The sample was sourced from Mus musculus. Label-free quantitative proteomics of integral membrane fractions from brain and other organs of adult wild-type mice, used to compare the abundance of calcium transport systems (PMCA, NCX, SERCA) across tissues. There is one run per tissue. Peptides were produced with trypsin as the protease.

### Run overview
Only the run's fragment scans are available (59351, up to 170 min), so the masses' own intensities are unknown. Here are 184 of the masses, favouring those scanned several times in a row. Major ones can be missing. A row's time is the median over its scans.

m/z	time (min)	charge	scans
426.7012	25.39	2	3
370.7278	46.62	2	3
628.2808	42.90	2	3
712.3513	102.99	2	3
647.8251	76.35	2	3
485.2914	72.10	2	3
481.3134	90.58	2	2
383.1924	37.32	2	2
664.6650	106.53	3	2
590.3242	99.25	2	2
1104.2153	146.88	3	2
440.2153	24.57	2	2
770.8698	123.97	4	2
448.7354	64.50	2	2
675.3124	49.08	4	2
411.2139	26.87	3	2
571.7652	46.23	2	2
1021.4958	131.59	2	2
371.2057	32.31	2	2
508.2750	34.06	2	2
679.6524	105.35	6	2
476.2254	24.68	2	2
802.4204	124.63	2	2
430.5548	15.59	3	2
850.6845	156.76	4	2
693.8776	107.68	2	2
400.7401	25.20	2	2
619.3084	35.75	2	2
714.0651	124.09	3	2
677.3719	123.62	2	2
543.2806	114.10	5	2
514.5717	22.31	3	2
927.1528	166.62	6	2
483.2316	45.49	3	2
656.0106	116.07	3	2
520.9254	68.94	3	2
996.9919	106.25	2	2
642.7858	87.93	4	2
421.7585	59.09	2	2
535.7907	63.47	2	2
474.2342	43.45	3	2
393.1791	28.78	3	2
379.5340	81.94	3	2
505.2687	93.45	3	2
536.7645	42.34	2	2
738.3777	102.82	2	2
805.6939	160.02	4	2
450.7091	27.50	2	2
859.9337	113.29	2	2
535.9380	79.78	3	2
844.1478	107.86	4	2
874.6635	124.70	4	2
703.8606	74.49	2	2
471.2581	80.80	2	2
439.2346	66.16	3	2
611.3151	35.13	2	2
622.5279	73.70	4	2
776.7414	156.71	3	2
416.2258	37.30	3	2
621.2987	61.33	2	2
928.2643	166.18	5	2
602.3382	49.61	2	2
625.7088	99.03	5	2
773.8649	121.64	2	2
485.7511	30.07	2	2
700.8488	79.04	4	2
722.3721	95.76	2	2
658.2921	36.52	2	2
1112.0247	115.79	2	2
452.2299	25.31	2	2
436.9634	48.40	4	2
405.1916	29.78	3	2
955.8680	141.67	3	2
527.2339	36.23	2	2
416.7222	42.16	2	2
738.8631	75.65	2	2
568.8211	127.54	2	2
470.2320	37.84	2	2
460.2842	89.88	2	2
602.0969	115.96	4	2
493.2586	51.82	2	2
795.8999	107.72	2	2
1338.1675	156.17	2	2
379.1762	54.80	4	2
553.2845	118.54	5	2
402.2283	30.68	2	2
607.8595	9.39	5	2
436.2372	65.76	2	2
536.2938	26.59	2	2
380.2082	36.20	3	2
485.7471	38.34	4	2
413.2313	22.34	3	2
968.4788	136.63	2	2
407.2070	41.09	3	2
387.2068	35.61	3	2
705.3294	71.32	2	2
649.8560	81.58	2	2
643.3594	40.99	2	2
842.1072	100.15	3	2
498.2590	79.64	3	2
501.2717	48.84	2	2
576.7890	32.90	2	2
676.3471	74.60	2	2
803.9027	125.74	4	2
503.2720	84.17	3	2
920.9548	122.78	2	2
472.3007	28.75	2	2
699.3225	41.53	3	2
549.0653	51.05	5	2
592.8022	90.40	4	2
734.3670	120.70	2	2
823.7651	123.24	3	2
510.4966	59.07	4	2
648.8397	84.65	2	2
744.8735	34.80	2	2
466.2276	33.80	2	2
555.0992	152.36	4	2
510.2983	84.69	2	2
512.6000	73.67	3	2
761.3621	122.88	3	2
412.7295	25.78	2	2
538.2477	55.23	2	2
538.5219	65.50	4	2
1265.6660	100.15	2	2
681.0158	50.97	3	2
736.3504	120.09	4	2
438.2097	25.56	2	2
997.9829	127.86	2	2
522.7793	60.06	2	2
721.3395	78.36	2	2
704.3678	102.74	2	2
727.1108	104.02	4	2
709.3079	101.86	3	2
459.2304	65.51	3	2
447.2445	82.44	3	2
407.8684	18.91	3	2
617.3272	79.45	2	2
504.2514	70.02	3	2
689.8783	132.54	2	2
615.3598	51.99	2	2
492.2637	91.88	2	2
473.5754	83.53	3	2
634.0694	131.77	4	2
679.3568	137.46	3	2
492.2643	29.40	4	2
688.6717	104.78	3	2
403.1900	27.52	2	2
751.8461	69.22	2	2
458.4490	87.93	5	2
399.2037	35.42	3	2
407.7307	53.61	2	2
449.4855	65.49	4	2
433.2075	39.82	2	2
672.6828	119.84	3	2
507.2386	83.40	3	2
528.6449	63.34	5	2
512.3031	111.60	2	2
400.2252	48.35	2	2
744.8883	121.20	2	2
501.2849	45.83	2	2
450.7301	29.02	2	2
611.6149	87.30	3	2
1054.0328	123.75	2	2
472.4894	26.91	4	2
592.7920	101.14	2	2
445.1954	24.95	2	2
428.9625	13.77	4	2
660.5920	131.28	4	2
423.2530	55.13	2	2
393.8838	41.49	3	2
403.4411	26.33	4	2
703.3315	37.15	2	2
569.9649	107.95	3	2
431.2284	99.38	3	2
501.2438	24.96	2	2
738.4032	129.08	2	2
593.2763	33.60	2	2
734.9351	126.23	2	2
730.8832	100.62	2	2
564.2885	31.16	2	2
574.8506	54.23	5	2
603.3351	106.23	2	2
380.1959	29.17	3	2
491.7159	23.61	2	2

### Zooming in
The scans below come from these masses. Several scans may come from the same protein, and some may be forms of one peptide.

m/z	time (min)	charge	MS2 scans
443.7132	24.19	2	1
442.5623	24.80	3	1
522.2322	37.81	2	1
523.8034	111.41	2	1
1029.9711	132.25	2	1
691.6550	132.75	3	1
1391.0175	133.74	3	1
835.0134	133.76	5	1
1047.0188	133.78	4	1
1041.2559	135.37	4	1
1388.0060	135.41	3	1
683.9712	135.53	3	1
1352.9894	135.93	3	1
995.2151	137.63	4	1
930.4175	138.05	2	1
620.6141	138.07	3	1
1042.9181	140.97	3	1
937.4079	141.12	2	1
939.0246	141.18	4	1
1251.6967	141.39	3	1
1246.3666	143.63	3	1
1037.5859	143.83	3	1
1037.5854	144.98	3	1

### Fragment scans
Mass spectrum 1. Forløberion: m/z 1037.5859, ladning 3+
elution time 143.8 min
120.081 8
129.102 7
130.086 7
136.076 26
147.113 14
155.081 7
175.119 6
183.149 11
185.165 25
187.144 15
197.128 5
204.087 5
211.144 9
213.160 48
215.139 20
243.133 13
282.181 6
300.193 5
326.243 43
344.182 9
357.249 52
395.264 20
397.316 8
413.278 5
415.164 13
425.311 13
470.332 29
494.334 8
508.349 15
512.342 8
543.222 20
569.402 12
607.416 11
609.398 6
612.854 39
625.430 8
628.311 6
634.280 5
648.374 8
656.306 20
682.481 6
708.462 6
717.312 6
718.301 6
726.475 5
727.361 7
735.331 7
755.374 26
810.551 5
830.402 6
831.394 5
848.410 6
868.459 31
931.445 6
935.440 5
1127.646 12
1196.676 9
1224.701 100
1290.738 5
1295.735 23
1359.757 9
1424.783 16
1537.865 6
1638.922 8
Peak assignments:
y1 +K 147.113
y3 +PI 357.249
y4 +L 470.332
y5 +V 569.402
y6 +I 682.481
y7 +Q 810.551
y10 +GME 1127.646
y11 +P 1224.701
y11^2 612.854
y12 +A 1295.735
y12^2 648.374
y13 +E 1424.783
y14 +L 1537.865
y15 +T 1638.922
b2 +LV 213.160
b3 +L 326.243
b4 +V 425.311
b5 +S 512.342
b6 +I 625.430
b7 +T 726.475
b12 1359.757
y1-H2O 129.102
y1-NH3 130.086
b5-H2O 494.334
b6-H2O 607.416
b7-H2O 708.462
a2 185.165
a4 397.316
int. PG 155.081
int. LP-CO 183.149
int. IT-CO 187.144
int. IT-H2O 197.128
int. LP 211.144
int. IT 215.139
int. LE 243.133
int. LVS-H2O 282.181
int. LVS 300.193
int. TLE 344.182
int. LVSI 413.278
int. PGME 415.164
int. PGMEQ 543.222
int. PGMEQI 656.306
immonium Y 136.076
Sequences that fit:
* LVLVSITLENNYLTLEAPGMEQIVLPIK: very strong
Protein: Mitochondrial amidoxime reducing component 2 (Mtarc2, Q922Q1)

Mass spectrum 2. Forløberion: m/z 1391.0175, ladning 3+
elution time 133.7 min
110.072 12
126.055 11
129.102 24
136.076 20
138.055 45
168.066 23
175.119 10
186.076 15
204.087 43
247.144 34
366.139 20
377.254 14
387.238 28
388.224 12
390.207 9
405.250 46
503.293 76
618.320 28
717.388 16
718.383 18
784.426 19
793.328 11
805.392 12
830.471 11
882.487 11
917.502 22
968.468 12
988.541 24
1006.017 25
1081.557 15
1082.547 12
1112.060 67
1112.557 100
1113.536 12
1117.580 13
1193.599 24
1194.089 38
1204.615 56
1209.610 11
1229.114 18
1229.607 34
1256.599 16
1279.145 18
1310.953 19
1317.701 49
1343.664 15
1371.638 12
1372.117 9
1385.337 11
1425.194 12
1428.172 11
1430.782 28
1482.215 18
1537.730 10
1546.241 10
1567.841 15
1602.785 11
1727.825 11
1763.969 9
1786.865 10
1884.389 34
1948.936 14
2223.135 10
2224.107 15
Peak assignments:
y1 +R 175.119
y3 +NT 390.207
y4 +L 503.293
y5 +D 618.320
y6 +V 717.388
y7 +L 830.471
y8 +S 917.502
y9 +A 988.541
y10 +E 1117.580
y11 +S 1204.615
y12 +I 1317.701
y13 +L 1430.782
y14 +H 1567.841
y14^2 784.426
y16 +PV 1763.969
y16^2 882.487
y18^2 +C(cam)S 1006.017
y20^2 +PD 1112.060
y21^2 +Y 1193.599
y22^2 +A 1229.114
b3 +KLY 405.250
b6 +PSE 718.383
b8 +SY 968.468
b9 +L 1081.557
b10 +Q 1209.610
b16 1948.936
b30^2 1727.825
b3-H2O 387.238
b3-NH3 388.224
a3 377.254
precursor-NH3^3 1385.337
immonium H 110.072
immonium Y 136.076
y20^2+i 1112.557
y22^2+i 1229.607
Sequences that fit:
* KLYPSESYLQNYEVAYPDC(cam)SPVHLISEASLVDLNTR: very strong
Protein: Mitochondrial amidoxime reducing component 2 (Mtarc2, Q922Q1)

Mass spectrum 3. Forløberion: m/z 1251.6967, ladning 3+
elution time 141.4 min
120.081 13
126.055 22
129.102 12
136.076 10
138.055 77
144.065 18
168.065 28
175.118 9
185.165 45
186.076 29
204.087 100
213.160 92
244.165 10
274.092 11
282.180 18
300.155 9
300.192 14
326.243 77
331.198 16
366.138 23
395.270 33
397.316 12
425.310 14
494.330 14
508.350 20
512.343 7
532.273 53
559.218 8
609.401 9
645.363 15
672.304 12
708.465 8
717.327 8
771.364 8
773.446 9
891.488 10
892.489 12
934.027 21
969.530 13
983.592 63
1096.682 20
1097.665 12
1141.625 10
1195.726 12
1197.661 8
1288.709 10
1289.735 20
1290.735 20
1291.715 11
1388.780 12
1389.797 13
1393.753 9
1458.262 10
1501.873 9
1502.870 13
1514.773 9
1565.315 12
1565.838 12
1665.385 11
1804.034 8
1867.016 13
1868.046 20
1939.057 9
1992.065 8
Against scan 1, this peptide measures about 642.33 Da heavier. Recurring here: scan 1's b2, b3, b4 and b5. Shifted by that mass, divided by the ion's charge: that scan's y11 to 1867.016 (y17 here), y11^2 to 934.027 (y17^2 here), y12^2 to 969.530 (y18^2 here).
Peak assignments:
y5 532.273
y6 +L 645.363
y7 +K 773.446
y9 +PI 983.592
y10 +L 1096.682
y11 +V 1195.726
y17 1867.016
y17^2 934.027
y18^2 +A 969.530
y22^2 1197.661
b2 +LV 213.160
b3 +L 326.243
b4 +V 425.310
b5 +S 512.343
y1-H2O 129.102
b5-H2O 494.330
b7-H2O 708.465
a2 185.165
a4 397.316
int. LVS-H2O 282.180
int. LVS 300.192
int. PGM(ox)EQ 559.218
int. PGM(ox)EQI 672.304
immonium Y 136.076
Sequences that fit:
* LVLVSITLENNYLTLEAPGM(ox)EQIVLPIKLPSSNK: strong
Protein: Mitochondrial amidoxime reducing component 2 (Mtarc2, Q922Q1)

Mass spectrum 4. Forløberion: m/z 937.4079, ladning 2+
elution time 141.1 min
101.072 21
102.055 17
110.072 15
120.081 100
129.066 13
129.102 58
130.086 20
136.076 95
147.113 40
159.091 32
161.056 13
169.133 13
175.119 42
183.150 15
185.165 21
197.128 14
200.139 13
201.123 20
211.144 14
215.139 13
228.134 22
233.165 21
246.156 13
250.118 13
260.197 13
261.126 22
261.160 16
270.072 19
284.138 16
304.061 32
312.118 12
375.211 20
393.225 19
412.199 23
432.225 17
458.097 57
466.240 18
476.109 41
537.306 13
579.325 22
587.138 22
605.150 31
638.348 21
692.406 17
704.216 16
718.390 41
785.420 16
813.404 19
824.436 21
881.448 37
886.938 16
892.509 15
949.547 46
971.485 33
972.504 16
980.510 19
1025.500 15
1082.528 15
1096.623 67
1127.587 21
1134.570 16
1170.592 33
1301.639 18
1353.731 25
Peak assignments:
y1 +K 147.113
y2 +L 260.197
y4 +NY 537.306
y5 +T 638.348
y6 +F 785.420
y7 +W 971.485
y9 +AQ 1170.592
b2 +(fo)-DC(cam) 304.061
b4 +GD 476.109
b5 +E 605.150
b6 +V 704.216
y1-H2O 129.102
y1-NH3 130.086
y8-NH3 1082.528
b4-H2O 458.097
b5-H2O 587.138
immonium Q 101.072
immonium E 102.055
immonium F 120.081
immonium Y 136.076
immonium W 159.091
Sequences that fit:
* (fo)-DC(cam)GDEVAQWFTNYLK: strong
Protein: Mitochondrial amidoxime reducing component 2 (Mtarc2, Q922Q1)

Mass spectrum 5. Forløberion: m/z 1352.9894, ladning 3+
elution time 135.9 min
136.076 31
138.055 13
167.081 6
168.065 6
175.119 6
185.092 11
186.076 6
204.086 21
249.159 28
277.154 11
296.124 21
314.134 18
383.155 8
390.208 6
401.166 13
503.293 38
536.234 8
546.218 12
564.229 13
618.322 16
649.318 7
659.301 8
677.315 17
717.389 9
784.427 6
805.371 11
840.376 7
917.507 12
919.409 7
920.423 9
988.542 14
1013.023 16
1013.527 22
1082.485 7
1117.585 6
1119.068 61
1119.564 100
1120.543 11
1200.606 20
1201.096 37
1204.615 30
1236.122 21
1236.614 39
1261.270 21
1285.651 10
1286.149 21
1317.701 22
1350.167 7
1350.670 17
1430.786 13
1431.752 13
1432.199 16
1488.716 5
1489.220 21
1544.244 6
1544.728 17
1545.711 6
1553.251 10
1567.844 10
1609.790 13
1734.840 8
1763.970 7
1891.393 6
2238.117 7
Relative to scan 2, this peptide measures about 114.08 Da lighter. Recurring here: that scan's y9, y10, y11, y12, y13, y14, y14^2 and y16.
Peak assignments:
y1 +R 175.119
y3 +NT 390.208
y4 +L 503.293
y5 +D 618.322
y6 +V 717.389
y8 +SL 917.507
y9 +A 988.542
y10 +E 1117.585
y11 +S 1204.615
y12 +I 1317.701
y13 +L 1430.786
y14 +H 1567.844
y14^2 784.427
y16 +PV 1763.970
y18^2 +C(pam)S 1013.023
y20^2 +PD 1119.068
y21^2 +Y 1200.606
y22^2 +A 1236.122
y23^2 +V 1285.651
y24^2 +E 1350.167
y26^2 +NY 1488.716
b2 +LY 277.154
b6 677.315
b7 +Y 840.376
b33^2 1891.393
y27-NH3^2 1544.244
b6-H2O 659.301
a2 249.159
a6 649.318
int. PS-H2O 167.081
int. PS 185.092
int. PSE-H2O 296.124
int. PSE 314.134
int. PSES 401.166
int. PSESY 564.229
immonium Y 136.076
y18^2+i 1013.527
y20^2+i 1119.564
y22^2+i 1236.614
y23^2+i 1286.149
y24^2+i 1350.670
Sequences that fit:
* LYPSESYLQNYEVAYPDC(pam)SPVHLISEASLVDLNTR: moderate
Protein: Mitochondrial amidoxime reducing component 2 (Mtarc2, Q922Q1), if the peptide is right

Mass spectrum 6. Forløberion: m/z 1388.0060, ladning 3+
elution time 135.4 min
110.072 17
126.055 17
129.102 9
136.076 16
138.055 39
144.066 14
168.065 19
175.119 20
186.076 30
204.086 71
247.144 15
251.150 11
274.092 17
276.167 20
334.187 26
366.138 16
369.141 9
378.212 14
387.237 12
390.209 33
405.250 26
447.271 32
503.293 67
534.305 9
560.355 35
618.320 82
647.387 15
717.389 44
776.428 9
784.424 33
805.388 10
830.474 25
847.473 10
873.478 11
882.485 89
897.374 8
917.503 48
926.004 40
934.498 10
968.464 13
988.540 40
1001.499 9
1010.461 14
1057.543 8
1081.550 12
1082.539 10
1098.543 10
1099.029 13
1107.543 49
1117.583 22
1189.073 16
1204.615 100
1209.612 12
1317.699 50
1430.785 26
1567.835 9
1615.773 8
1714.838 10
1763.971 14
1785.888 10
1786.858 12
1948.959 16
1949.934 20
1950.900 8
Against scan 2, this peptide measures about 9.03 Da lighter. Recurring here: scan 2's y10, y11, y12, y13, y14, y14^2, y16 and y16^2. Shifted by that mass, divided by the ion's charge: scan 2's y18^2 to 1001.499, y20^2 to 1107.543, y21^2 to 1189.073.
Peak assignments:
y1 +R 175.119
y2 +T 276.167
y3 +N 390.209
y4 +L 503.293
y5 +D 618.320
y6 +V 717.389
y7 +L 830.474
y8 +S 917.503
y9 +A 988.540
y10 +E 1117.583
y11 +S 1204.615
y12 +I 1317.699
y13 +L 1430.785
y14 +H 1567.835
y14^2 784.424
y16 +PV 1763.971
y16^2 882.485
y17^2 +S 926.004
y18^2 +C(triox) 1001.499
y20^2 +PD 1107.543
y21^2 +Y 1189.073
b3 +KLY 405.250
b8 968.464
b9 +L 1081.550
b10 +Q 1209.612
b13 +NYE 1615.773
b14 +V 1714.838
b15 +A 1785.888
y16-H2O^2 873.478
y20-H2O^2 1098.543
y20-NH3^2 1099.029
b3-H2O 387.237
int. HL 251.150
int. PVH 334.187
int. PVHL 447.271
int. PVHLI 560.355
int. PVHLIS 647.387
immonium H 110.072
immonium Y 136.076
Sequences that fit:
* KLYPSESYLQNYEVAYPDC(triox)SPVHLISEASLVDLNTR: strong
Protein: Mitochondrial amidoxime reducing component 2 (Mtarc2, Q922Q1)

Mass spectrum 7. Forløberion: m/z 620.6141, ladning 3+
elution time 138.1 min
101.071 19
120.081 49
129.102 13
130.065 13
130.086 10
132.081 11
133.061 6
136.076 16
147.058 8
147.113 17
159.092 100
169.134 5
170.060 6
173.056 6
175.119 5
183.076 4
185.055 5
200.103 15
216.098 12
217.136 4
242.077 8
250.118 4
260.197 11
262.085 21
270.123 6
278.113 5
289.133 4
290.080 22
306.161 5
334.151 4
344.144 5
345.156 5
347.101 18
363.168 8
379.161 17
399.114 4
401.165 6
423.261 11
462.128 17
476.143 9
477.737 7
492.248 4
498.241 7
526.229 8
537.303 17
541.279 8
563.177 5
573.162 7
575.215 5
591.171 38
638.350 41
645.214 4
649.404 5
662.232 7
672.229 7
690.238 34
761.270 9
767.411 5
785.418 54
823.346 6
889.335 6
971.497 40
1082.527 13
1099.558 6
Peak assignments: none
Sequences that fit: unknown

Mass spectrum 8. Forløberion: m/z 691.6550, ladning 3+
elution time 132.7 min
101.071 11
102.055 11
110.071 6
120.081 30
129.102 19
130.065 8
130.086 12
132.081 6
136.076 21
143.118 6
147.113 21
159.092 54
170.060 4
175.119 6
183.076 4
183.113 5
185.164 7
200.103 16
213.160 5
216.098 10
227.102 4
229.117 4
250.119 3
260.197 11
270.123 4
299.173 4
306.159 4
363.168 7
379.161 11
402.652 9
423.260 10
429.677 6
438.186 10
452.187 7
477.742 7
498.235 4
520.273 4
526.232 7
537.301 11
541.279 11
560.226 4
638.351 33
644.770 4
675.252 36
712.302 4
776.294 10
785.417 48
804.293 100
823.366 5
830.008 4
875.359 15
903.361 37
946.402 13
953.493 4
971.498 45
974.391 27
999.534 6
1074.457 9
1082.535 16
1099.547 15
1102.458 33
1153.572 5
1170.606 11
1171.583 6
Peak assignments:
y1 +K 147.113
y2 +L 260.197
y3 +Y 423.260
y4 +N 537.301
y5 +T 638.351
y6 +F 785.417
y7 +W 971.498
y8 +Q 1099.547
b5 560.226
b6 +D 675.252
b7 +E 804.293
b7^2 402.652
b8 +V 903.361
b8^2 452.187
b9 +A 974.391
b10 +Q 1102.458
b11^2 +W 644.770
y1-H2O 129.102
y1-NH3 130.086
y4-NH3 520.273
y7-H2O 953.493
y7-NH3^2 477.742
y8-NH3 1082.535
y8-H2O^2 541.279
y9-NH3 1153.572
a7 776.294
a9 946.402
a10 1074.457
int. AQ 200.103
int. TN 216.098
int. EV 229.117
int. VAQ 299.173
int. FTN 363.168
int. TNY 379.161
int. FTNY 526.232
immonium Q 101.071
immonium E 102.055
immonium F 120.081
immonium Y 136.076
immonium W 159.092
Sequences that fit:
* GRD(me)C(cam)GDEVAQWFTNYLK: weak
* GR(me)DC(cam)GDEVAQWFTNYLK: very weak
Same sequence; the site is what is uncertain.
Protein: Mitochondrial amidoxime reducing component 2 (Mtarc2, Q922Q1)

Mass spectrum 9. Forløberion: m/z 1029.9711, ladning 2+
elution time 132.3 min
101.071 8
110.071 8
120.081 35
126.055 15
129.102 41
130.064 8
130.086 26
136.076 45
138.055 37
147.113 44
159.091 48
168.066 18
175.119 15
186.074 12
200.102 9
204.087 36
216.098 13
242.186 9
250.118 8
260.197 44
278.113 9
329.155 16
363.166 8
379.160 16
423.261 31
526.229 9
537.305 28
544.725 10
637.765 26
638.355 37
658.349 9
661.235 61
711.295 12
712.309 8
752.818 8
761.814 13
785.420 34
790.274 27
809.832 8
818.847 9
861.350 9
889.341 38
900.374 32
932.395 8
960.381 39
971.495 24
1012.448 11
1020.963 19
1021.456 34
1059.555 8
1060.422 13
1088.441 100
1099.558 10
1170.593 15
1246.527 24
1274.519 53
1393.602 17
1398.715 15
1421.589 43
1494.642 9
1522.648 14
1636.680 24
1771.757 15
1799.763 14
Relative to scan 4, the neutral mass is about 185.13 Da heavier. Recurring here: scan 4's y1, y2, y4, y5, y6, y7 and y9. Moved by the same mass: that scan's b4 to 661.235 (b6 here), b5 to 790.274 (b7 here), b6 to 889.341 (b8 here).
Peak assignments:
y1 +K 147.113
y2 +L 260.197
y3 +Y 423.261
y4 +N 537.305
y5 +T 638.355
y6 +F 785.420
y7 +W 971.495
y8 +Q 1099.558
y9 +A 1170.593
y11 +EV 1398.715
b3 +GRD 329.155
b6 +C(cam)GD 661.235
b7 +E 790.274
b8 +V 889.341
b9 +A 960.381
b10 +Q 1088.441
b10^2 544.725
b11 +W 1274.519
b11^2 637.765
b12 +F 1421.589
b12^2 711.295
b13 +T 1522.648
b13^2 761.814
b14 +N 1636.680
b14^2 818.847
b15 +Y 1799.763
b15^2 900.374
y1-H2O 129.102
y1-NH3 130.086
y2-H2O 242.186
b13-H2O^2 752.818
b14-H2O^2 809.832
a8 861.350
a11 1246.527
a12 1393.602
a13 1494.642
a15 1771.757
precursor-H2O^2 1020.963
precursor-NH3^2 1021.456
int. AQ 200.102
int. TN 216.098
int. NY-CO 250.118
int. NY 278.113
int. FTN 363.166
int. TNY 379.160
int. FTNY 526.229
immonium Q 101.071
immonium F 120.081
immonium Y 136.076
immonium W 159.091
Sequences that fit:
* GRDC(cam)GDEVAQWFTNYLK: very strong
Protein: Mitochondrial amidoxime reducing component 2 (Mtarc2, Q922Q1)

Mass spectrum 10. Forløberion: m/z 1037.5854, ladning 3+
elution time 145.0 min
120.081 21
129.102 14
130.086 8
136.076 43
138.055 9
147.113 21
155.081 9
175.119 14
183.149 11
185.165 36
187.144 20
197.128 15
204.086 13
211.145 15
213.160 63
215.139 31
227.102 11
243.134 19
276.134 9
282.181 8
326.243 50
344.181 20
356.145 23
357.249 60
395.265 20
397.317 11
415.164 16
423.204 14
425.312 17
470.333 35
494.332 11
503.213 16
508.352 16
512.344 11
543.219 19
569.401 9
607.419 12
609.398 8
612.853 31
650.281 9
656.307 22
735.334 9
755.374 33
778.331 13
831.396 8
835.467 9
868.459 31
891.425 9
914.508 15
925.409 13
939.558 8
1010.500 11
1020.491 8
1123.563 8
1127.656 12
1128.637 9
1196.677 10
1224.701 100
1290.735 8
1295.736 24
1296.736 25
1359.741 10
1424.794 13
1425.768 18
Same precursor as scan 1. The peaks in common include that scan's y1, y3, y4, y5, y10, y11, y11^2 and y12.
Peak assignments:
y1 +K 147.113
y3 +PI 357.249
y4 +L 470.333
y5 +V 569.401
y10 1127.656
y11 +P 1224.701
y11^2 612.853
y12 +A 1295.736
b2 +LV 213.160
b3 +L 326.243
b4 +V 425.312
b5 +S 512.344
b11 1196.677
b12 +Y 1359.741
y1-H2O 129.102
y1-NH3 130.086
b5-H2O 494.332
b6-H2O 607.419
a2 185.165
a4 397.317
int. PG 155.081
int. LP-CO 183.149
int. IT-CO 187.144
int. IT-H2O 197.128
int. LP 211.145
int. IT 215.139
int. LE 243.134
int. TLE 344.181
int. PGME 415.164
int. PGMEQ 543.219
int. PGMEQI 656.307
immonium Y 136.076
y12+i 1296.736
Sequences that fit:
* LVLVSITLENNYLTLEAPGMEQIVLPIK: very strong
Protein: Mitochondrial amidoxime reducing component 2 (Mtarc2, Q922Q1)

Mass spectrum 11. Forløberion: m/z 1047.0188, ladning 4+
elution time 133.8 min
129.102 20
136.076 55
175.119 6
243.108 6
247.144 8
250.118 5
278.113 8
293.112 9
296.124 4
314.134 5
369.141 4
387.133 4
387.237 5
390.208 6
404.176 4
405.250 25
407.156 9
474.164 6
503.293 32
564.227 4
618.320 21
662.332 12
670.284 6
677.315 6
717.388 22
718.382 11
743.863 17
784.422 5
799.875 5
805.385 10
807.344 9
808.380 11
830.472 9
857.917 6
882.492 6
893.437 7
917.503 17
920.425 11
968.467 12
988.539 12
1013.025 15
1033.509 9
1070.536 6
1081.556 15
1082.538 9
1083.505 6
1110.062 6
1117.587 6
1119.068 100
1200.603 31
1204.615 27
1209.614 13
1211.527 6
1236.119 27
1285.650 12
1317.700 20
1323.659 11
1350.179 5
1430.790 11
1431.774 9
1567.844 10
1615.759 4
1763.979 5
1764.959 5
Compared with scan 2, the neutral mass is about 14.02 Da heavier. Shared peaks include scan 2's y10, y11, y12, y13, y14, y14^2, y16 and y16^2. Moved by the same mass, divided by the ion's charge: that scan's y18^2 to 1013.025, y20^2 to 1119.068, y21^2 to 1200.603, y22^2 to 1236.119.
Peak assignments:
y1 +R 175.119
y3 +NT 390.208
y4 +L 503.293
y5 +D 618.320
y6 +V 717.388
y7 +L 830.472
y8 +S 917.503
y9 +A 988.539
y10 +E 1117.587
y11 +S 1204.615
y12 +I 1317.700
y13 +L 1430.790
y14 +H 1567.844
y14^2 784.422
y16 +PV 1763.979
y16^2 882.492
y18^2 +C(pam)S 1013.025
y19^2 +D 1070.536
y20^2 +P 1119.068
y21^2 +Y 1200.603
y22^2 +A 1236.119
y23^2 +V 1285.650
y24^2 +E 1350.179
b3 +KLY 405.250
b6 +PSE 718.382
b8 +SY 968.467
b9 +L 1081.556
b10 +Q 1209.614
b11 +N 1323.659
b11^2 662.332
b12^2 +Y 743.863
b13 +E 1615.759
b13^2 808.380
b14^2 +V 857.917
b15^2 +A 893.437
y20-H2O^2 1110.062
b3-H2O 387.237
b13-NH3^2 799.875
int. QN 243.108
int. NY-CO 250.118
int. NY 278.113
int. YE 293.112
int. PSE-H2O 296.124
int. PSE 314.134
int. PDC(pam) 387.133
int. NYE 407.156
int. PDC(pam)S 474.164
int. PSESY 564.227
int. PDC(pam)SPV 670.284
int. PSESYL 677.315
immonium Y 136.076
Sequences that fit:
* KLYPSESYLQNYEVAYPDC(pam)SPVHLISEASLVDLNTR: moderate
Protein: Mitochondrial amidoxime reducing component 2 (Mtarc2, Q922Q1), if the peptide is right

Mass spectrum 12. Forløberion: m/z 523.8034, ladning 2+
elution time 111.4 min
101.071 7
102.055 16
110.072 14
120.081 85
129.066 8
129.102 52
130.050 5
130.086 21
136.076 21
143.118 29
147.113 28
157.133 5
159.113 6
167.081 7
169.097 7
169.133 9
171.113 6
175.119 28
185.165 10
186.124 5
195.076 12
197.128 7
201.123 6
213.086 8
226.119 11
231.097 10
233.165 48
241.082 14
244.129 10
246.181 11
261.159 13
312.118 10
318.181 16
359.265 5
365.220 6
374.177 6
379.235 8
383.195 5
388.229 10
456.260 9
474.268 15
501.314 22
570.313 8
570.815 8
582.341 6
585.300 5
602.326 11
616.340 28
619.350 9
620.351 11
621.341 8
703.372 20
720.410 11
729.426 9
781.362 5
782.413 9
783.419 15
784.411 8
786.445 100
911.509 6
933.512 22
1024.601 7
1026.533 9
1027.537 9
Peak assignments:
y1 +R 175.119
y3 +K(fo)G 388.229
y4 +I 501.314
y5 +D 616.340
y6 +L 729.426
y6^2 365.220
y7 +G 786.445
y8 +F 933.512
b2 +LF 261.159
b3 +G 318.181
a2 233.165
int. GL-CO 143.118
int. GL 171.113
immonium F 120.081
Sequences that fit:
* LFGLDIK(fo)GR: strong
Protein: Mitochondrial amidoxime reducing component 2 (Mtarc2, Q922Q1)

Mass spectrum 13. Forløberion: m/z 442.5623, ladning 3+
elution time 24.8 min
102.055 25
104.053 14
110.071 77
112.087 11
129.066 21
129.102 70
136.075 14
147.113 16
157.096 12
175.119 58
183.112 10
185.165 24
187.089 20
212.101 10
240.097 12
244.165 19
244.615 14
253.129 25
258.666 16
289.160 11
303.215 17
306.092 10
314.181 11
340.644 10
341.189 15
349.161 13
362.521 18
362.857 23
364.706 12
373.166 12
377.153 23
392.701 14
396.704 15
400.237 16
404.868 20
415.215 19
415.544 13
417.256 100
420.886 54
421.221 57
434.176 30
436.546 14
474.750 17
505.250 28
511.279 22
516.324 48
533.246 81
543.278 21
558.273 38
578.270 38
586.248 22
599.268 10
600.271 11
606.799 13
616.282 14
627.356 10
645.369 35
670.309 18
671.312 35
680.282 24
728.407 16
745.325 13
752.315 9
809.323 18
Peak assignments:
y1 +R 175.119
y4 +HNC(cam) 586.248
y9^2 558.273
y10^2 +P 606.799
y10^3 404.868
b6 627.356
b6^2 314.181
immonium H 110.071
immonium R-NH3 112.087
Sequences that fit:
* LPSSNKIHNC(cam)R: strong
Protein: Mitochondrial amidoxime reducing component 2 (Mtarc2, Q922Q1)

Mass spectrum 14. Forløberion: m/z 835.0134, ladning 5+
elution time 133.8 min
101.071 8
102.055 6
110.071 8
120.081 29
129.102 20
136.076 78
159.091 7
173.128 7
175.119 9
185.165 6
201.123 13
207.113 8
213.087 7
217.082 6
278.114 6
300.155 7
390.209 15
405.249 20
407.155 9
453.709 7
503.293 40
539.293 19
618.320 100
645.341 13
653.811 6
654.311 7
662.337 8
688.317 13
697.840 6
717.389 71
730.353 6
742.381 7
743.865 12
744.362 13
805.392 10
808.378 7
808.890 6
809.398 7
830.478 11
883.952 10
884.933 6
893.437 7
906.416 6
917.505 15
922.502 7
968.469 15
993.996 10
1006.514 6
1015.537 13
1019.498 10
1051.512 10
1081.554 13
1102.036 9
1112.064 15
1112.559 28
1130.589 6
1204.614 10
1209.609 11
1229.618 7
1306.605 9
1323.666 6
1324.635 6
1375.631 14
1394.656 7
Same neutral mass as scan 2, at another charge and at about the same time. The peaks in common include scan 2's y3, y4, y5, y6, y7, y8, y11 and y20^2.
Peak assignments:
y1 +R 175.119
y3 +NT 390.209
y4 +L 503.293
y5 +D 618.320
y6 +V 717.389
y7 +L 830.478
y8 +S 917.505
y11 +SEA 1204.614
y20^2 1112.064
y35^5 809.398
b3 +KLY 405.249
b8 968.469
b9 +L 1081.554
b10 +Q 1209.609
b11 +N 1323.666
b11^2 662.337
b12^2 +Y 743.865
b13^2 +E 808.378
b15^2 +VA 893.437
b11-NH3^2 653.811
b15-NH3^2 884.933
int. IS-CO 173.128
int. IS 201.123
int. PD 213.087
int. SE 217.082
int. NY 278.114
int. EVA 300.155
int. NYE 407.155
immonium Q 101.071
immonium E 102.055
immonium H 110.071
immonium Y 136.076
b11-NH3^2+i 654.311
b12^2+i 744.362
y20^2+i 1112.559
Sequences that fit:
* KLYPSESYLQNYEVAYPDC(cam)SPVHLISEASLVDLNTR: strong
Protein: Mitochondrial amidoxime reducing component 2 (Mtarc2, Q922Q1)

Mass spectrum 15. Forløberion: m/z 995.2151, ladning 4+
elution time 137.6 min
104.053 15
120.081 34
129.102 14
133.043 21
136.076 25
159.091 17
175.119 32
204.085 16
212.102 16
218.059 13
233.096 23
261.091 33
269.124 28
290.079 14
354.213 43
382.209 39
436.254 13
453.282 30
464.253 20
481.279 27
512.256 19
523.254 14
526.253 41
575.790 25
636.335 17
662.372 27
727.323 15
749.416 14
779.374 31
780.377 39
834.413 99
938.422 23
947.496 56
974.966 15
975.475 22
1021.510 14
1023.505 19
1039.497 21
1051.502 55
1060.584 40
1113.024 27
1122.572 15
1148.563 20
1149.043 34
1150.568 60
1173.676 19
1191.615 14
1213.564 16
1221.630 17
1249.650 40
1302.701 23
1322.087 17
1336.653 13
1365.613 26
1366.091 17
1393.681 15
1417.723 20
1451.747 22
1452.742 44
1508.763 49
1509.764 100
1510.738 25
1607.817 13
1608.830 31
Peak assignments:
y1 +R 175.119
y5 662.372
y7 +GD 834.413
y8 +I 947.496
y9 +L 1060.584
y10 +L 1173.676
y11 +E 1302.701
y12 +D 1417.723
y16^2 974.966
y17^2 +E 1039.497
y18^2 +F 1113.024
y19^2 +A 1148.563
b2 +ME 261.091
b5 +YFR 727.323
b7 +PN 938.422
b8 +I 1051.502
b8^2 526.253
b9 +V 1150.568
b9^2 575.790
b10 +V 1249.650
b11 +S 1336.653
b12 +G 1393.681
a2 233.096
a8 1023.505
a9 1122.572
int. PN 212.102
int. GC(cam) 218.059
int. C(cam)E 290.079
immonium M 104.053
immonium F 120.081
immonium C(cam) 133.043
immonium Y 136.076
immonium W 159.091
y16^2+i 975.475
Sequences that fit:
* MEYFRPNIVVSGC(cam)EAFEEDTWDELLIGDVEMKR: very strong
Protein: Mitochondrial amidoxime reducing component 2 (Mtarc2, Q922Q1)

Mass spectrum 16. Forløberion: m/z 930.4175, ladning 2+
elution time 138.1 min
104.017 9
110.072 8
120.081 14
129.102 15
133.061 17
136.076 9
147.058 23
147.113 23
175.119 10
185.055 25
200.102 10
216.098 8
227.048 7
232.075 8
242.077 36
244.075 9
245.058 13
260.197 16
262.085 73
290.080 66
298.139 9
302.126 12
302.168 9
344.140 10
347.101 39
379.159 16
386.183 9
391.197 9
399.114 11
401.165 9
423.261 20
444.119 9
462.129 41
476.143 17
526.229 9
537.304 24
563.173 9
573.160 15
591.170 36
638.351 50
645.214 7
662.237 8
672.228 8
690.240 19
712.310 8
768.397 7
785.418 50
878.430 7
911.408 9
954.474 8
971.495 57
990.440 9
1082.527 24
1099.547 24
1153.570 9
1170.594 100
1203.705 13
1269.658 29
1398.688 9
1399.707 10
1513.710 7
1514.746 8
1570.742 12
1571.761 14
Peak assignments: none
Sequences that fit: not identified

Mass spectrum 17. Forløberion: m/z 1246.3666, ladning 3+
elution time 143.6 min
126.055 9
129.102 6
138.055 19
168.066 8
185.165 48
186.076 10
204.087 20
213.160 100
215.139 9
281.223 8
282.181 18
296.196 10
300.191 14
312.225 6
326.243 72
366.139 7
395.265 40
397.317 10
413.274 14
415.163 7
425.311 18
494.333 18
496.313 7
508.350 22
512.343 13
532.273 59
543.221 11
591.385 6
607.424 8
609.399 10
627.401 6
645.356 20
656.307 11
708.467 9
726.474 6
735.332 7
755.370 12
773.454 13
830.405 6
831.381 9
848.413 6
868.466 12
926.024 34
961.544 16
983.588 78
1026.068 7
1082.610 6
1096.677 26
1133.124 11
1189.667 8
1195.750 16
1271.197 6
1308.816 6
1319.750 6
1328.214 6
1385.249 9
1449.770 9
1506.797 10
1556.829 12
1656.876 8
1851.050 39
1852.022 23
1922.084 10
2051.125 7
Compared with scan 3, this peptide measures about 15.99 Da lighter. The peaks in common include that scan's b4, b5, y5, y6, y7, y9, y10 and y11. Shifted by that mass, divided by the ion's charge: scan 3's y17 to 1851.050, y17^2 to 926.024, y18^2 to 961.544, y22^2 to 1189.667.
Peak assignments:
y5 532.273
y6 +L 645.356
y7 +K 773.454
y9 +PI 983.588
y10 +L 1096.677
y11 +V 1195.750
y12 +I 1308.816
y17 1851.050
y17^2 926.024
y18 +A 1922.084
y18^2 961.544
y19 +E 2051.125
y19^2 1026.068
y20^2 +L 1082.610
y21^2 +T 1133.124
y22^2 +L 1189.667
y23^2 +Y 1271.197
y24^2 +N 1328.214
y25^2 +N 1385.249
y26^2 +E 1449.770
y28^2 +TL 1556.829
y30^2 +SI 1656.876
b2 +LV 213.160
b3 +L 326.243
b4 +V 425.311
b5 +S 512.343
b7 +IT 726.474
y1-H2O 129.102
b5-H2O 494.333
b6-H2O 607.424
b7-H2O 708.467
a2 185.165
a4 397.317
int. IT 215.139
int. LVS-H2O 282.181
int. LVS 300.191
int. VLV 312.225
int. LVSI 413.274
int. PGME 415.163
int. PGMEQ 543.221
int. PGMEQI 656.307
Sequences that fit:
* LVLVSITLENNYLTLEAPGMEQIVLPIKLPSSNK: very strong
Protein: Mitochondrial amidoxime reducing component 2 (Mtarc2, Q922Q1)

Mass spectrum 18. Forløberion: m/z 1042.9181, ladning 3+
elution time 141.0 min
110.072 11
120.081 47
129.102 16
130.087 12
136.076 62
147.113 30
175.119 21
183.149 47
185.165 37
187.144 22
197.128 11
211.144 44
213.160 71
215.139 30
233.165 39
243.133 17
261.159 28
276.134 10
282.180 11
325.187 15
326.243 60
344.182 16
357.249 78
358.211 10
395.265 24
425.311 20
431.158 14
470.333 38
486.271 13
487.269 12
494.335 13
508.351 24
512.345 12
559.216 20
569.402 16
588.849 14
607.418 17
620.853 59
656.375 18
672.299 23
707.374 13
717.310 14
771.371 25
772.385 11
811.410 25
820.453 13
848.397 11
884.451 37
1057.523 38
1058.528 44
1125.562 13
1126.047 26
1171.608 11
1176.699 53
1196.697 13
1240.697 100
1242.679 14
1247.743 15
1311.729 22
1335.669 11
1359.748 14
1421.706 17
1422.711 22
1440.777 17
Relative to scan 1, this peptide measures about 16.00 Da heavier. Recurring here: that scan's b3, b4, b5, b12, y1, y3, y4 and y5. Moved by the same mass, divided by the ion's charge: scan 1's y11 to 1240.697, y11^2 to 620.853, y12 to 1311.729, y12^2 to 656.375, y13 to 1440.777.
Peak assignments:
y1 +K 147.113
y3 +PI 357.249
y4 +L 470.333
y5 +V 569.402
y11 1240.697
y11^2 620.853
y12 +A 1311.729
y12^2 656.375
y13 +E 1440.777
b2 +LV 213.160
b3 +L 326.243
b4 +V 425.311
b5 +S 512.345
b11 1196.697
b12 +Y 1359.748
y1-H2O 129.102
y1-NH3 130.087
y11-CH4SO 1176.699
y11-CH4SO^2 588.849
y12-CH4SO 1247.743
b5-H2O 494.335
b6-H2O 607.418
a2 185.165
int. LP-CO 183.149
int. IT-CO 187.144
int. IT-H2O 197.128
int. LP 211.144
int. IT 215.139
int. LE 243.133
int. TLE 344.182
int. PGM(ox)E 431.158
int. PGM(ox)EQ 559.216
int. PGM(ox)EQI 672.299
immonium Y 136.076
Sequences that fit:
* LVLVSITLENNYLTLEAPGM(ox)EQIVLPIK: strong
Protein: Mitochondrial amidoxime reducing component 2 (Mtarc2, Q922Q1)

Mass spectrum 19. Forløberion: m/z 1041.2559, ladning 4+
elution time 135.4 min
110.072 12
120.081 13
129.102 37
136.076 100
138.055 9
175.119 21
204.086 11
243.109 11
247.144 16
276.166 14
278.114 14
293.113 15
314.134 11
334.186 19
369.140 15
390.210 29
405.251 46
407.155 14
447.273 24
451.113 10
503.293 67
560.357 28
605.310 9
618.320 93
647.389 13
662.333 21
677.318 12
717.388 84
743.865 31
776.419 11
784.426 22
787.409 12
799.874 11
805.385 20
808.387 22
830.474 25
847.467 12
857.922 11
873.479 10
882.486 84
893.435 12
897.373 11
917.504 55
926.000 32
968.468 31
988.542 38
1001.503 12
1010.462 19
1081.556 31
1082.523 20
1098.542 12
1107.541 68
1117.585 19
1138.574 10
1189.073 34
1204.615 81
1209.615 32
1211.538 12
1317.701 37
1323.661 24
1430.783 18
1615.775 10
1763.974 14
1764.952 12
Same neutral mass as scan 6, in a different charge state and at about the same time. Shared peaks include that scan's y13, y14^2, y16, y16^2, y17^2, y18^2, y20^2 and y21^2.
Peak assignments:
y1 +R 175.119
y2 +T 276.166
y3 +N 390.210
y4 +L 503.293
y5 +D 618.320
y6 +V 717.388
y7 +L 830.474
y8 +S 917.504
y9 +A 988.542
y10 +E 1117.585
y11 +S 1204.615
y12 +I 1317.701
y13 +L 1430.783
y14^2 +H 784.426
y16 +PV 1763.974
y16^2 882.486
y17^2 +S 926.000
y18^2 +C(triox) 1001.503
y20^2 +PD 1107.541
y21^2 +Y 1189.073
b3 +KLY 405.251
b8 968.468
b9 +L 1081.556
b10 +Q 1209.615
b10^2 605.310
b11 +N 1323.661
b11^2 662.333
b12^2 +Y 743.865
b13 +E 1615.775
b13^2 808.387
b14^2 +V 857.922
b15^2 +A 893.435
y16-H2O^2 873.479
y20-H2O^2 1098.542
b13-NH3^2 799.874
int. QN 243.109
int. NY 278.114
int. YE 293.113
int. PSE 314.134
int. PVH 334.186
int. NYE 407.155
int. PVHL 447.273
int. PDC(triox)S 451.113
int. PVHLI 560.357
int. PVHLIS 647.389
int. PSESYL 677.318
immonium H 110.072
immonium Y 136.076
Sequences that fit:
* KLYPSESYLQNYEVAYPDC(triox)SPVHLISEASLVDLNTR: strong
Protein: Mitochondrial amidoxime reducing component 2 (Mtarc2, Q922Q1)

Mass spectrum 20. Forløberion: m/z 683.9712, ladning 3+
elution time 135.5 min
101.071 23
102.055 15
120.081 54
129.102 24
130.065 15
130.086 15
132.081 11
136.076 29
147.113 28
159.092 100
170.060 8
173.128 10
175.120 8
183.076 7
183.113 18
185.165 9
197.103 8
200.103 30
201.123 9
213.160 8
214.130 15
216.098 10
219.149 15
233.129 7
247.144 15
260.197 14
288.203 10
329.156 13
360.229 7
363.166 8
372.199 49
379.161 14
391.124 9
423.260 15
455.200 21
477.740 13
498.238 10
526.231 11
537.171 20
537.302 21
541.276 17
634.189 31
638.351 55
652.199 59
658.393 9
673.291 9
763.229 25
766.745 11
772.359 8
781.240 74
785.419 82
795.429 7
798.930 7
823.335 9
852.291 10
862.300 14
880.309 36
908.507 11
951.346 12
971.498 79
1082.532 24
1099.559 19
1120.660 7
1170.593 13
Compared with scan 9, the neutral mass is about 9.04 Da lighter. The peaks in common include scan 9's y2, y3, y4, y5, y6, y7, y8 and y9. Shifted by that mass: that scan's b6 to 652.199, b7 to 781.240, b8 to 880.309, b9 to 951.346.
Peak assignments:
y1 +K 147.113
y2 +L 260.197
y3 +Y 423.260
y4 +N 537.302
y5 +T 638.351
y6 +F 785.419
y7 +W 971.498
y8 +Q 1099.559
y9 +A 1170.593
b2 +GR 214.130
b3 +D 329.156
b5 +C(triox)G 537.171
b6 +D 652.199
b7 +E 781.240
b7^2 391.124
b8 +V 880.309
b9 +A 951.346
y1-H2O 129.102
y1-NH3 130.086
y7-NH3^2 477.740
y8-NH3 1082.532
y8-H2O^2 541.276
b2-NH3 197.103
b6-H2O 634.189
b7-H2O 763.229
b8-H2O 862.300
int. AQ 200.103
int. TN 216.098
int. FTN 363.166
int. TNY 379.161
int. FTNY 526.231
immonium Q 101.071
immonium E 102.055
immonium F 120.081
immonium Y 136.076
immonium W 159.092
Sequences that fit:
* GRDC(triox)GDEVAQWFTNYLK: strong
Protein: Mitochondrial amidoxime reducing component 2 (Mtarc2, Q922Q1)

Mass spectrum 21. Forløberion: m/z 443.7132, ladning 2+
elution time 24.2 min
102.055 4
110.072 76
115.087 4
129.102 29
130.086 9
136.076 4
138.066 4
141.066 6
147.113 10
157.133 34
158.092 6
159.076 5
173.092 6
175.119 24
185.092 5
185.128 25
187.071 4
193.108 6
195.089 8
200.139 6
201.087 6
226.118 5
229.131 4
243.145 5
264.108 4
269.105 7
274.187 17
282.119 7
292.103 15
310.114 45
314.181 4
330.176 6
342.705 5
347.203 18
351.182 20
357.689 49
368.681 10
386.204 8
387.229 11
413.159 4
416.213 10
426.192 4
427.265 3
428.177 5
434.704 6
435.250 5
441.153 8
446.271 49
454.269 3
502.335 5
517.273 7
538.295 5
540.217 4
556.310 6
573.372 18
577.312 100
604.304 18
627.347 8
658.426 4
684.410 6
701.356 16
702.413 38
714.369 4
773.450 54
Peak assignments:
y1 +R 175.119
y3 +TA 347.203
y4 +V 446.271
y5 +M 577.312
y6 +H 714.369
y6^2 357.689
y7^2 +G 386.204
b3 +DGH 310.114
b4 +M 441.153
b5 +V 540.217
y1-NH3 158.092
y2-NH3 229.131
y3-NH3 330.176
b3-H2O 292.103
a3 282.119
a4 413.159
precursor-H2O^2 434.704
int. TA 173.092
int. GH 195.089
int. HM 269.105
immonium H 110.072
Sequences that fit:
* DGHMVTAR: very strong
Protein: Mitochondrial amidoxime reducing component 2 (Mtarc2, Q922Q1)

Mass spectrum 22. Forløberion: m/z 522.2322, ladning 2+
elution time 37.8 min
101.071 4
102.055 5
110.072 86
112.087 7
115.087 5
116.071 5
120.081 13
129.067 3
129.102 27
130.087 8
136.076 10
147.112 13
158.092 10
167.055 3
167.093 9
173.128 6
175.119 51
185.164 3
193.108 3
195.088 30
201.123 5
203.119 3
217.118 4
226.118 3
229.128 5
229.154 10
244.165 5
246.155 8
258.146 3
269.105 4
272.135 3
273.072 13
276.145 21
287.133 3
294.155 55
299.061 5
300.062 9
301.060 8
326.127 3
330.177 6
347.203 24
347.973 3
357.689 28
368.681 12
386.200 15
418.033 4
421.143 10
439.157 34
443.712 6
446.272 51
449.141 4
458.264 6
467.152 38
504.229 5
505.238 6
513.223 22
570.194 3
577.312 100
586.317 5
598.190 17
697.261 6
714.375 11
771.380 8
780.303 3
Relative to scan 21, the neutral mass is about 157.04 Da heavier. The peaks in common include that scan's y1, y3, y4, y5, y6, y6^2 and y7^2. Moved by the same mass: that scan's b3 to 467.152 (b4 here), b4 to 598.190 (b5 here), b5 to 697.261 (b6 here).
Peak assignments:
y1 +R 175.119
y2 +A 246.155
y3 +T 347.203
y4 +V 446.272
y5 +M 577.312
y6 +H 714.375
y6^2 357.689
y7^2 +G 386.200
y8^2 +D 443.712
b2 +(fo)-ED 273.072
b4 +GH 467.152
b5 +M 598.190
b6 +V 697.261
y1-NH3 158.092
y2-NH3 229.128
y3-NH3 330.177
b4-H2O 449.141
b7-H2O 780.303
a4 439.157
a5 570.194
precursor-H2O^2 513.223
int. GH-CO 167.093
int. VT-CO 173.128
int. GH 195.088
int. VT 201.123
int. HM 269.105
int. GHM 326.127
immonium E 102.055
immonium H 110.072
immonium R-NH3 112.087
Sequences that fit:
* (fo)-EDGHMVTAR: strong
Protein: Mitochondrial amidoxime reducing component 2 (Mtarc2, Q922Q1)

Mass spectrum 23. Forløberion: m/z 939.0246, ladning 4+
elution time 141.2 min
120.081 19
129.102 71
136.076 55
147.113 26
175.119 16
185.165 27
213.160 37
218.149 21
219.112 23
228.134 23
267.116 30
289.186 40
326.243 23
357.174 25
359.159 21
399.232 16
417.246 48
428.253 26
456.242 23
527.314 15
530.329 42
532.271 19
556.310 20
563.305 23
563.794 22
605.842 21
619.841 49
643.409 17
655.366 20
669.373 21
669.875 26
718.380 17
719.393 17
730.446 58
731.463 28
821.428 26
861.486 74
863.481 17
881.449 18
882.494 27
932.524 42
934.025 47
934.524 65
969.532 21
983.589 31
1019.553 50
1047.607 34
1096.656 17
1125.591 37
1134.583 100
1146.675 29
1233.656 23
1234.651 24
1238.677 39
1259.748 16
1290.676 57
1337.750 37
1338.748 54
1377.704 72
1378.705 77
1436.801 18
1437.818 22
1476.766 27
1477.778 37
The same neutral mass as scan 3, at another charge and at about the same time. Shared peaks include that scan's b2, b3, y5, y9, y17^2 and y18^2.
Peak assignments:
y1 +K 147.113
y5 532.271
y9 983.589
y10 +L 1096.656
y17^2 934.025
y18^2 +A 969.532
b2 +LV 213.160
b3 +L 326.243
y1-H2O 129.102
a2 185.165
precursor-H2O^4 934.524
immonium Y 136.076
Sequences that fit:
* LVLVSITLENNYLTLEAPGM(ox)EQIVLPIKLPSSNK: weak
Protein: Mitochondrial amidoxime reducing component 2 (Mtarc2, Q922Q1), if the peptide is right
Probably mixed in: VKAEVQNLGGELVVSGVDSAMSLIQAAK [z=3] - y2 218.149, y3 289.186, y4 417.246, b4 428.253, y5 530.329, y6 643.409, y7 730.446, y8 861.486, y9 932.524, y10 1019.553, b11 1125.591, y11 1134.583, y12 1233.656, b12 1238.677, y13 1290.676, b13 1337.750, y14 1377.704, b14 1436.801, y15 1476.766

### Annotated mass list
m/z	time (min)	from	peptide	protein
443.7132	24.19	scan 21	DGHMVTAR	Mtarc2
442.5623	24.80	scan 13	LPSSNKIHNC(cam)R	Mtarc2
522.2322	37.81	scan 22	(fo)-EDGHMVTAR	Mtarc2
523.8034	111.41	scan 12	LFGLDIK(fo)GR	Mtarc2
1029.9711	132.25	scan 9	GRDC(cam)GDEVAQWFTNYLK	Mtarc2
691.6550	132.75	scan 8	GRD(me)C(cam)GDEVAQWFTNYLK (site uncertain)	Mtarc2
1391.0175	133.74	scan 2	KLYPSESYLQNYEVAYPDC(cam)SPVHLISEASLVDLNTR	Mtarc2
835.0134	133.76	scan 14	KLYPSESYLQNYEVAYPDC(cam)SPVHLISEASLVDLNTR	Mtarc2
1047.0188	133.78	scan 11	KLYPSESYLQNYEVAYPDC(pam)SPVHLISEASLVDLNTR (uncertain)	Mtarc2, if the peptide is right
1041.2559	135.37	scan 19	KLYPSESYLQNYEVAYPDC(triox)SPVHLISEASLVDLNTR	Mtarc2
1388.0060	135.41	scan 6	KLYPSESYLQNYEVAYPDC(triox)SPVHLISEASLVDLNTR	Mtarc2
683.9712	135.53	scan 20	GRDC(triox)GDEVAQWFTNYLK	Mtarc2
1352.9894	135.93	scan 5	LYPSESYLQNYEVAYPDC(pam)SPVHLISEASLVDLNTR (uncertain)	Mtarc2, if the peptide is right
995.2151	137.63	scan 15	MEYFRPNIVVSGC(cam)EAFEEDTWDELLIGDVEMKR	Mtarc2
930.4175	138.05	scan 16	unassigned	-
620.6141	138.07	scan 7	unassigned	-
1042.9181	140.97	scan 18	LVLVSITLENNYLTLEAPGM(ox)EQIVLPIK	Mtarc2
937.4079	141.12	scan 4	(fo)-DC(cam)GDEVAQWFTNYLK	Mtarc2
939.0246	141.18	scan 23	LVLVSITLENNYLTLEAPGM(ox)EQIVLPIKLPSSNK (uncertain)	Mtarc2, if the peptide is right
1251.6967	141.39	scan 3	LVLVSITLENNYLTLEAPGM(ox)EQIVLPIKLPSSNK	Mtarc2
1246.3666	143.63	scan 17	LVLVSITLENNYLTLEAPGMEQIVLPIKLPSSNK	Mtarc2
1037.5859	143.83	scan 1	LVLVSITLENNYLTLEAPGMEQIVLPIK	Mtarc2
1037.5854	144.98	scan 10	LVLVSITLENNYLTLEAPGMEQIVLPIK	Mtarc2

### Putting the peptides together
- Scans 1, 2, 3, 4, 6, 8, 9, 10, 12, 13, 14, 15, 17, 18, 19, 20, 21 and 22: 10 peptides of Mitochondrial amidoxime reducing component 2 (Mtarc2, Q922Q1). These scans cover residues 98-106, 111-173, 193-228 and 235-267 of its 338 residues. Scans 5, 11 and 23 may belong here too.